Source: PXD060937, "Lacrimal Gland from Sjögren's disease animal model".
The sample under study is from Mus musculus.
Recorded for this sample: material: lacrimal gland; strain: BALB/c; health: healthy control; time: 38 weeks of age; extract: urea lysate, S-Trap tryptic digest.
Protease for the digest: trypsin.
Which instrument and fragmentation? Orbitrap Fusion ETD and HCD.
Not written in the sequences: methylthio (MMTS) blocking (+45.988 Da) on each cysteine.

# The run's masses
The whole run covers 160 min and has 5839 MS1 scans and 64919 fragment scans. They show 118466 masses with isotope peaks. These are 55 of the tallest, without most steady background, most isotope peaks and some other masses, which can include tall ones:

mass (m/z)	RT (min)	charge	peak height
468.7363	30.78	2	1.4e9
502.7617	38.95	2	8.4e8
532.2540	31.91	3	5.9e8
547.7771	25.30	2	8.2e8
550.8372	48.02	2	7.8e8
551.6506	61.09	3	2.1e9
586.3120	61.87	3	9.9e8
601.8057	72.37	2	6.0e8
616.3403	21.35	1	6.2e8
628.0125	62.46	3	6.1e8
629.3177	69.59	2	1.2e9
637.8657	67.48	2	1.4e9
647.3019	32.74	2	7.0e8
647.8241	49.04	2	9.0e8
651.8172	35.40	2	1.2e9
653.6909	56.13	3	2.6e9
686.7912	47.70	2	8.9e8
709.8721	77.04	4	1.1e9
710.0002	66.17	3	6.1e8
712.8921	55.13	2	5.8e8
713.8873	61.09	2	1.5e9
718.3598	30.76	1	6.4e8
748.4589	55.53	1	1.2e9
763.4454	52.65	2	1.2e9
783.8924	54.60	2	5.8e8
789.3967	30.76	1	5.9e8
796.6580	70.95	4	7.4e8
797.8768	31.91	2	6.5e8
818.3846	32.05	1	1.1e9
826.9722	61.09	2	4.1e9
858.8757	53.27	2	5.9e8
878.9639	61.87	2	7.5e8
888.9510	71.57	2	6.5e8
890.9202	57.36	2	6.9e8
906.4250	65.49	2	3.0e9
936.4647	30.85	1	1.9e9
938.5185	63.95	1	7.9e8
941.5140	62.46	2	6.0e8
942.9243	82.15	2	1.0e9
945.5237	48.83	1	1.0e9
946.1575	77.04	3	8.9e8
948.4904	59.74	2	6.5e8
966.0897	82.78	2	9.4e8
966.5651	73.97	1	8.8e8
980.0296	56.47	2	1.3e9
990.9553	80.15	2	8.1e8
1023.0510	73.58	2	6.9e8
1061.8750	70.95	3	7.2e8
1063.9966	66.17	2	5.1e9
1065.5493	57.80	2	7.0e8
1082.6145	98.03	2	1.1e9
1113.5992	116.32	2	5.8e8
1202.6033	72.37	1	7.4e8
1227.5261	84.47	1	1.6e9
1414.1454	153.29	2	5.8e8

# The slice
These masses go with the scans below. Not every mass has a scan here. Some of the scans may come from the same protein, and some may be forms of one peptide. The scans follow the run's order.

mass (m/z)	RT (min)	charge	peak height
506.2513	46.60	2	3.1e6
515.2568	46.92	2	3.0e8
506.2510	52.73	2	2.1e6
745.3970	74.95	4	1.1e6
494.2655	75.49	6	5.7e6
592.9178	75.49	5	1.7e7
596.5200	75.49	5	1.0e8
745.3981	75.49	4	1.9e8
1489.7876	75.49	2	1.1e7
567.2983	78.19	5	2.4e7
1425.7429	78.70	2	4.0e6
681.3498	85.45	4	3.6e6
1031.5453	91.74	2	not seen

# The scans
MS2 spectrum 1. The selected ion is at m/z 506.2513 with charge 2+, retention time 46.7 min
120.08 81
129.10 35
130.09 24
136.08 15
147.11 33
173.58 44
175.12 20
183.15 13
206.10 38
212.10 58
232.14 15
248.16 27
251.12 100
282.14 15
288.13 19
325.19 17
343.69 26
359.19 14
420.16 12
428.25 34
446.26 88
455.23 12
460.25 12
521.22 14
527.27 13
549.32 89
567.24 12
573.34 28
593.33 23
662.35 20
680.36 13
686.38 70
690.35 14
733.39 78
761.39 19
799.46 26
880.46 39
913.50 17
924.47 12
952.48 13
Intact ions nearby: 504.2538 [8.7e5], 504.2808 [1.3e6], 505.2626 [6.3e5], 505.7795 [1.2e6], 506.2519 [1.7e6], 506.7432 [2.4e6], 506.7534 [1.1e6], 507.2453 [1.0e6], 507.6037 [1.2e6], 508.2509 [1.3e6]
Ion assignments:
- 251.12: a(2)
- 446.26: y(4)
- 120.08: imm F
- 733.39: y(7)
- 880.46: y(8)
- 129.10: y(1)-H2O
- 428.25: y(4)-H2O
- 147.11: y(1)
- 248.16: y(2)
- 130.09: y(1)-NH3
- 593.33: y(5)
- 662.35: y(6)
- 288.13: internal FAS(-h2o)
First choice: MFAS(-h2o)FPTTK (prob. 0.85)

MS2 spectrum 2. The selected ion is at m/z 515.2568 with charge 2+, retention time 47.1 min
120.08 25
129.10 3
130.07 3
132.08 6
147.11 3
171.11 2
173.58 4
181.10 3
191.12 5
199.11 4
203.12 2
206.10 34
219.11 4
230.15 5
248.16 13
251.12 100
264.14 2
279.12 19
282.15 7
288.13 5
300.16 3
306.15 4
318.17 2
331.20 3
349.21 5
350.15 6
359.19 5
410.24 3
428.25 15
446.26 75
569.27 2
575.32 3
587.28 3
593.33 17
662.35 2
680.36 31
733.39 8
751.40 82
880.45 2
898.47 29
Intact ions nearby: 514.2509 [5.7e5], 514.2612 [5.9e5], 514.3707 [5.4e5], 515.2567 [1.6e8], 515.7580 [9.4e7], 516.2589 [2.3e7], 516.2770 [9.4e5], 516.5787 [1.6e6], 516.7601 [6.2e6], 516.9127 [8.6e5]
Compared with scan 1, the neutral mass is about 18.01 Da heavier. Recurring here: that scan's y(1), y(2), y(4) and y(5). Moved by the same mass: that scan's y(6) to 680.36, y(7) to 751.40, y(8) to 898.47.
Ion assignments:
- 251.12: a(2)
- 751.40: y(7)
- 446.26: y(4)
- 680.36: y(6)
- 898.47: y(8)
- 120.08: imm F
- 279.12: b(2)
- 593.33: y(5)
- 428.25: y(4)-H2O
- 248.16: y(2)
- 733.39: y(7)-H2O
- 282.15: internal PTT-H2O
- 350.15: b(3)
- 288.13: internal FAS-H2O
- 191.12: internal FA-CO
- 349.21: y(3)
- 230.15: y(2)-H2O
- 306.15: internal FAS
- 219.11: internal FA
- 199.11: internal PT
- 181.10: internal PT-H2O
- 129.10: y(1)-H2O
- 147.11: y(1)
- 575.32: y(5)-H2O
- 331.20: y(3)-H2O
- 300.16: internal PTT
- 880.45: y(8)-H2O
- 662.35: y(6)-H2O
- 171.11: internal PT-CO
First choice: MFASFPTTK (prob. 0.99)

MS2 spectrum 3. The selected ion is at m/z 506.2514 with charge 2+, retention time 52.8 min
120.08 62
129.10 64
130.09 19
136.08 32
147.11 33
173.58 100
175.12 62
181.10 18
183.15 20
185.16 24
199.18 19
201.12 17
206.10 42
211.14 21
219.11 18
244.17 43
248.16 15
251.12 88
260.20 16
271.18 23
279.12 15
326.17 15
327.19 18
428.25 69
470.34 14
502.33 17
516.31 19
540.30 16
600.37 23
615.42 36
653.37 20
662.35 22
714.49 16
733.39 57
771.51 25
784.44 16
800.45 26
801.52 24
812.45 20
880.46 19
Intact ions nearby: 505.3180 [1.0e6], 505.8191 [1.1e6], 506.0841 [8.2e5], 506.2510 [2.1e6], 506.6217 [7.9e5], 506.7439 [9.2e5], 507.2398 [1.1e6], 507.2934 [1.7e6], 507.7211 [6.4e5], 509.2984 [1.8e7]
The same precursor as scan 1, but 6 min later. A modification may sit on another residue here, which would move the fragments between the two sites. The peaks in common include that scan's y(1), y(2), y(6), y(7) and y(8).
Ion assignments:
- 251.12: a(2)
- 428.25: y(4)
- 129.10: y(1)-H2O
- 120.08: imm F
- 733.39: y(7)
- 147.11: y(1)
- 662.35: y(6)
- 880.46: y(8)
- 130.09: y(1)-NH3
- 279.12: b(2)
- 248.16: y(2)
First choice: MFASFPT(-h2o)TK (prob. 0.80); MFASFPTT(-h2o)K (prob. 0.05)

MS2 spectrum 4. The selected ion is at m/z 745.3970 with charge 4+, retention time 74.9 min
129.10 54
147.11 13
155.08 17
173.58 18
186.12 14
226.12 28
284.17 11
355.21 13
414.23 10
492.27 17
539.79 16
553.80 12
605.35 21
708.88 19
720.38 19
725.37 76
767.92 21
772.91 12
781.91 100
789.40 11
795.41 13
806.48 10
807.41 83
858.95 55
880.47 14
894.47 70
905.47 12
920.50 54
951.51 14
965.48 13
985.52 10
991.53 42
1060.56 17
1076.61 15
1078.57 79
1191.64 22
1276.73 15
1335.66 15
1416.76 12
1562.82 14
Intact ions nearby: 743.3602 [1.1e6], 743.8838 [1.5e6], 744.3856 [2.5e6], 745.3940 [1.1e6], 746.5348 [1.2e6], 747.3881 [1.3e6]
Ion assignments:
- 781.91: b(16)++
- 807.41: y(7)
- 1078.57: y(10)
- 725.37: b(15)++
- 894.47: b(19)++
- 858.95: b(18)++
- 920.50: y(8)
- 129.10: y(1)-H2O
- 991.53: y(9)
- 226.12: internal PGA
- 1191.64: y(11)
- 605.35: y(5)
- 708.88: y(14)++
- 720.38: y(6)
- 155.08: internal PG
- 492.27: y(4)
- 1060.56: y(10)-H2O
- 1562.82: b(16)
- 355.21: y(3)
- 147.11: y(1)
- 553.80: b(12)++
- 1416.76: y(14)
- 772.91: b(16)-H2O++
- 284.17: y(2)
- 789.40: y(7)-H2O
- 985.52: b(21)-H2O++
First choice: KIADALASAAGHLDDLPGALSALSDLHAHK (prob. 0.99)
Looks chimeric with: NVSLGNVLAVAYAAK (2+), giving b(4) 414.23, y(8) 806.48, y(11) 1076.61, y(13) 1276.73

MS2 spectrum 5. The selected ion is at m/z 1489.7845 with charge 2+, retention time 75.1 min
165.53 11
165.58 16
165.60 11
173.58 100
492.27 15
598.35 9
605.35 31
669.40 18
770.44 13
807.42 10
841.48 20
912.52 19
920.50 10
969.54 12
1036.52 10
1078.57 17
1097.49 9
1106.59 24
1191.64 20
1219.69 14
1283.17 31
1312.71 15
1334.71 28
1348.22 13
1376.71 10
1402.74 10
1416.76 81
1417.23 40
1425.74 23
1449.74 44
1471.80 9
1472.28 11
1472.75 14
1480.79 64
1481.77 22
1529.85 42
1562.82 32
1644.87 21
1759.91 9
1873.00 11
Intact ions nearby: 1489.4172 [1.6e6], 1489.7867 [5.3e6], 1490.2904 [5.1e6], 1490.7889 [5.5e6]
Same neutral mass as scan 4, in a different charge state and at about the same time. Recurring here: that scan's b(16), y(4), y(5), y(7), y(8), y(10), y(11) and y(14).
Ion assignments:
- 1416.76: y(14)
- 1480.79: p-H2O++
- 1449.74: b(15)
- 1529.85: y(15)
- 1417.23: y(29)-NH3++
- 1562.82: b(16)
- 605.35: y(5)
- 1334.71: b(14)
- 1106.59: b(12)
- 1425.74: y(29)++
- 1644.87: y(16)
- 1191.64: y(11)
- 841.48: b(9)
- 912.52: b(10)
- 1078.57: y(10)
- 492.27: y(4)
- 1312.71: b(27)++
- 1219.69: b(13)
- 1348.22: b(28)++
- 770.44: b(8)
- 969.54: b(11)
- 1873.00: y(18)
- 807.42: y(7)
- 920.50: y(8)
- 1759.91: y(17)
First choice: KIADALASAAGHLDDLPGALSALSDLHAHK (prob. 0.99)

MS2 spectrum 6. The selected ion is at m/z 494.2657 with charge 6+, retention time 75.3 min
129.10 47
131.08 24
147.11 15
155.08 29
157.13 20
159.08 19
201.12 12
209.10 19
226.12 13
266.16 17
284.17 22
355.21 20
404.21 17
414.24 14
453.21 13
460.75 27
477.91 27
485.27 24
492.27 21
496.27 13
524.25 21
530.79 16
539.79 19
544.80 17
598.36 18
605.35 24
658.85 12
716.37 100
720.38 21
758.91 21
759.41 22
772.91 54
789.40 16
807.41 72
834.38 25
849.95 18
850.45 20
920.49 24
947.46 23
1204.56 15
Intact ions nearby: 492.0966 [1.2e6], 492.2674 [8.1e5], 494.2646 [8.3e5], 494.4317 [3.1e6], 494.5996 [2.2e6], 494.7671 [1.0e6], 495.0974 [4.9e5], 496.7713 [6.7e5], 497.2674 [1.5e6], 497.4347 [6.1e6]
Ion assignments:
- 716.37: b(15)++
- 807.41: y(7)
- 772.91: b(16)++
- 129.10: y(1)-H2O
- 155.08: internal PG
- 477.91: b(15)+++
- 460.75: y(8)++
- 605.35: y(5)
- 920.49: y(8)
- 131.08: internal AS-CO
- 284.17: y(2)
- 720.38: y(6)
- 492.27: y(4)
- 355.21: y(3)
- 850.45: b(18)++ iso1
- 539.79: y(10)++
- 209.10: internal HA
- 159.08: internal AS
- 849.95: b(18)++
- 404.21: y(7)++
- 266.16: y(2)-H2O
- 544.80: b(12)++
- 789.40: y(7)-H2O
- 147.11: y(1)
- 496.27: y(9)++
- 453.21: internal SDLH
- 226.12: internal PGA
- 201.12: internal LS
- 658.85: b(14)++
First choice: KIAD(-h2o)ALASAAGHLDDLPGALSALSDLHAHK (prob. 0.40); KIADALAS(-h2o)AAGHLDDLPGALSALSDLHAHK (prob. 0.30); KIADALASAAGHLD(-h2o)DLPGALSALSDLHAHK (prob. 0.10)

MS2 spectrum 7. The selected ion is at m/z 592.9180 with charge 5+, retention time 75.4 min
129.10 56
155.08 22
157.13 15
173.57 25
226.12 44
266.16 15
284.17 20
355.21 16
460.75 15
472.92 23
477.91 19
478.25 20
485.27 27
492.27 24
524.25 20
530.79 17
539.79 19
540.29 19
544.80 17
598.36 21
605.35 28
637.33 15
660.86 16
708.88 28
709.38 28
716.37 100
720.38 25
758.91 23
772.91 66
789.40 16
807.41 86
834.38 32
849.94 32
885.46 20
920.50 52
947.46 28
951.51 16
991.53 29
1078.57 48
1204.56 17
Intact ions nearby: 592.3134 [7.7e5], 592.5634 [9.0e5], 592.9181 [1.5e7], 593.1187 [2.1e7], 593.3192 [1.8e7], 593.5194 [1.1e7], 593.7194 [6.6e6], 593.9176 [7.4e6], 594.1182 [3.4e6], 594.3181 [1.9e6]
Ion assignments:
- 716.37: b(15)++
- 807.41: y(7)
- 772.91: b(16)++
- 129.10: y(1)-H2O
- 920.50: y(8)
- 1078.57: y(10)
- 226.12: internal PGA
- 849.94: b(18)++
- 991.53: y(9)
- 605.35: y(5)
- 709.38: y(14)++ iso1
- 708.88: y(14)++
- 720.38: y(6)
- 492.27: y(4)
- 472.92: y(14)+++
- 155.08: internal PG
- 284.17: y(2)
- 885.46: b(19)++
- 478.25: b(15)+++ iso1
- 477.91: b(15)+++
- 540.29: y(10)++ iso1
- 539.79: y(10)++
- 544.80: b(12)++
- 355.21: y(3)
- 789.40: y(7)-H2O
- 460.75: y(8)++
- 266.16: y(2)-H2O
First choice: KIAD(-h2o)ALASAAGHLDDLPGALSALSDLHAHK (prob. 0.40); KIADALAS(-h2o)AAGHLDDLPGALSALSDLHAHK (prob. 0.30); KIADALASAAGHLD(-h2o)DLPGALSALSDLHAHK (prob. 0.05); KIADALASAAGHLDD(-h2o)LPGALSALSDLHAHK (prob. 0.05)

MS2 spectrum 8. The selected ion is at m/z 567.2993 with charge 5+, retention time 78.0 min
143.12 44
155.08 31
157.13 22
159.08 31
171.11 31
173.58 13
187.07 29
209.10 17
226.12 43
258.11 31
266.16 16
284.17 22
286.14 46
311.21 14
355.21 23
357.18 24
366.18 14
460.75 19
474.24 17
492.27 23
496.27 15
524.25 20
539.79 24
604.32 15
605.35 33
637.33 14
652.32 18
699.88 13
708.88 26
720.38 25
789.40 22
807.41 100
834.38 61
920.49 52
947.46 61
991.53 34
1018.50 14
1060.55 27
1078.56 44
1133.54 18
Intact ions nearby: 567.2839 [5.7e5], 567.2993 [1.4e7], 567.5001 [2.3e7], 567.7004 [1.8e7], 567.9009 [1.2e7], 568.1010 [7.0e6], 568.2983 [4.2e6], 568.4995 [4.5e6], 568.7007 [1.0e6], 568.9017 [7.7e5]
Ion assignments:
- 807.41: y(7)
- 920.49: y(8)
- 1078.56: y(10)
- 226.12: internal PGA
- 991.53: y(9)
- 605.35: y(5)
- 155.08: internal PG
- 258.11: internal ADA
- 159.08: internal AS
- 187.07: internal AD
- 1060.55: y(21)++
- 708.88: y(14)++
- 720.38: y(6)
- 539.79: y(10)++
- 355.21: y(3)
- 492.27: y(4)
- 789.40: y(7)-H2O
- 157.13: a(2)
- 284.17: y(2)
- 460.75: y(8)++
- 652.32: b(14)++
- 209.10: internal HA
- 266.16: y(2)-H2O
- 496.27: y(9)++
- 366.18: internal HLD
- 699.88: y(14)-H2O++
First choice: IADALASAAGHLDD(-h2o)LPGALSALSDLHAHK (prob. 0.15); IADALASAAGHLD(-h2o)DLPGALSALSDLHAHK (prob. 0.15)

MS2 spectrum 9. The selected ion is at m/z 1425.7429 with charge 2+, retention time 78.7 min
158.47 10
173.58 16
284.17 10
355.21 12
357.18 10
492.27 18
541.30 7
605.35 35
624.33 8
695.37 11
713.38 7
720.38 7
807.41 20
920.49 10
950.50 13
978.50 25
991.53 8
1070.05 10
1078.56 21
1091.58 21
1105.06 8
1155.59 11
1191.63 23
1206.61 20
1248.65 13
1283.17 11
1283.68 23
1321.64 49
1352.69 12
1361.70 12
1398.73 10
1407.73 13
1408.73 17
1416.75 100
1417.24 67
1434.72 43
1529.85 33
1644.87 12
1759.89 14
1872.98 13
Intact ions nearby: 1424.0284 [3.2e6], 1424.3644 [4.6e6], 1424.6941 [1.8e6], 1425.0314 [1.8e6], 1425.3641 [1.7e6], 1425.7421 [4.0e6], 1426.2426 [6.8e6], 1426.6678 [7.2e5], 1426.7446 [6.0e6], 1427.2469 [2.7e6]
Relative to scan 5, this peptide measures about 128.08 Da lighter. Shared peaks include scan 5's y(7), y(8), y(10), y(14), y(15), y(16), y(17) and y(18). Shifted by that mass: scan 5's b(9) to 713.38 (b(8) here), b(12) to 978.50 (b(11) here), b(14) to 1206.61 (b(13) here), b(15) to 1321.64 (b(14) here), b(16) to 1434.72 (b(15) here).
Ion assignments:
- 1416.75: y(14)
- 1417.24: p-NH3++
- 1321.64: b(14)
- 1434.72: b(15)
- 605.35: y(5)
- 1529.85: y(15)
- 978.50: b(11)
- 1091.58: b(12)
- 1078.56: y(10)
- 807.41: y(7)
- 1206.61: b(13)
- 492.27: y(4)
- 1759.89: y(17)
- 950.50: a(11)
- 1248.65: b(26)++
- 1872.98: y(18)
- 1352.69: b(28)++
- 355.21: y(3)
- 1644.87: y(16)
- 695.37: b(8)-H2O
- 284.17: y(2)
- 920.49: y(8)
- 1398.73: y(14)-H2O
- 624.33: b(7)-H2O
- 1105.06: y(22)++
- 991.53: y(9)
- 720.38: y(6)
- 713.38: b(8)
First choice: IADALASAAGHLDDLPGALSALSDLHAHK (prob. 0.99)

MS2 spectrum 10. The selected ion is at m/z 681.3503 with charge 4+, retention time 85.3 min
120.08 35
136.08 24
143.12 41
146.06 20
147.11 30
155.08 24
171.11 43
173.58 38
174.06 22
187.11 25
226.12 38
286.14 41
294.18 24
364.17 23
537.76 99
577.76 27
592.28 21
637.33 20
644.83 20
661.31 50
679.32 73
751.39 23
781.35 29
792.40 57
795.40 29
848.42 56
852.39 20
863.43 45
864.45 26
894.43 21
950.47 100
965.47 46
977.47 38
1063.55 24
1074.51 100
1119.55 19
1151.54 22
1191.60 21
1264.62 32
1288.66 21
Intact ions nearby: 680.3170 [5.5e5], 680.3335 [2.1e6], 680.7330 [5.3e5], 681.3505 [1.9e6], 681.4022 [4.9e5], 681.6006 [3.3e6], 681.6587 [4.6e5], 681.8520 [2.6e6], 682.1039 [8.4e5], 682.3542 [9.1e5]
Against scan 9, the neutral mass is about 128.10 Da lighter. Moved by the same mass: that scan's y(4) to 364.17 (y(3) here), y(6) to 592.28 (y(5) here), y(7) to 679.32 (y(6) here), y(8) to 792.40 (y(7) here), y(9) to 863.43 (y(8) here).
Ion assignments:
- 950.47: y(9)
- 679.32: y(6)
- 792.40: y(7)
- 863.43: y(8)
- 226.12: internal PGA
- 1063.55: y(10)
- 364.17: y(3)
- 1191.60: y(12)
- 592.28: y(5)
- 1288.66: y(13)
- 644.83: y(13)++
First choice: IADALASAAGHLDDLPGALSALSDLHAH (prob. 0.90)

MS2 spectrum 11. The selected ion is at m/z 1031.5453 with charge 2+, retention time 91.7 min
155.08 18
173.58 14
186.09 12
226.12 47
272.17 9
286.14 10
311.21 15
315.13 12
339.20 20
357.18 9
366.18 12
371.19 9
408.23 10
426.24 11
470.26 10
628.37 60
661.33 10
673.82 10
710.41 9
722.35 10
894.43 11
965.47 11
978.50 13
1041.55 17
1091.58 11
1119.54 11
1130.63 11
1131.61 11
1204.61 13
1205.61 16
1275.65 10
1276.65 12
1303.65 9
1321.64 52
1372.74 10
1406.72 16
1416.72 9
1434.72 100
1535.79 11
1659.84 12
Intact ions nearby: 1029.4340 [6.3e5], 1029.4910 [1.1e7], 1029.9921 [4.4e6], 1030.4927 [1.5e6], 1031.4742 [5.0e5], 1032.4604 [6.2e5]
Compared with scan 9, this peptide measures about 788.40 Da lighter. Recurring here: scan 9's b(11), b(12), b(14) and b(15). Moved by the same mass: that scan's y(14) to 628.37 (y(7) here).
Ion assignments:
- 1434.72: b(15)
- 628.37: y(7)
- 1321.64: b(14)
- 226.12: internal PGA
- 339.20: internal LPGA
- 155.08: internal PG
- 978.50: b(11)
- 1659.84: b(18)
- 366.18: internal HLD
- 426.24: internal PGALS
- 1091.58: b(12)
- 661.33: b(14)++
- 371.19: b(4)
- 1416.72: b(15)-H2O
First choice: IADALASAAGHLDDLPGALSAL (prob. 0.90)

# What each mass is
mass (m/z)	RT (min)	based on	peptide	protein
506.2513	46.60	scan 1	MFAS(-h2o)FPTTK	Hba (or a close relative)
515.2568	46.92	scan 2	MFASFPTTK	Hba (or a close relative)
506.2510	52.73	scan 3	MFASFPT(-h2o)TK (site uncertain)	Hba (or a close relative)
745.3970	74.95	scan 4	KIADALASAAGHLDDLPGALSALSDLHAHK	a variant or close relative of Hba
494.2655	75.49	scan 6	KIAD(-h2o)ALASAAGHLDDLPGALSALSDLHAHK (only a guess)	a variant or close relative of Hba, if the peptide is right
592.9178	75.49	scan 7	KIAD(-h2o)ALASAAGHLDDLPGALSALSDLHAHK (only a guess)	a variant or close relative of Hba, if the peptide is right
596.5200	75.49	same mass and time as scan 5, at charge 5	KIADALASAAGHLDDLPGALSALSDLHAHK	a variant or close relative of Hba
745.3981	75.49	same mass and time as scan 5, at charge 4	KIADALASAAGHLDDLPGALSALSDLHAHK	a variant or close relative of Hba
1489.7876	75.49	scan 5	KIADALASAAGHLDDLPGALSALSDLHAHK	a variant or close relative of Hba
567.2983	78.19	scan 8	IADALASAAGHLDD(-h2o)LPGALSALSDLHAHK (only a guess)	a variant or close relative of Hba, if the peptide is right
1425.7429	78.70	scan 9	IADALASAAGHLDDLPGALSALSDLHAHK	a variant or close relative of Hba
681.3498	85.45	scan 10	IADALASAAGHLDDLPGALSALSDLHAH	a variant or close relative of Hba
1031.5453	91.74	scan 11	IADALASAAGHLDDLPGALSAL	a variant or close relative of Hba

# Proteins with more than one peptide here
- Scans 1, 2, 3, 4, 5, 9, 10 and 11: 5 peptides of Hemoglobin subunit alpha (Hba, P01942) or of its close relatives. Scans 6, 7 and 8 may belong here too.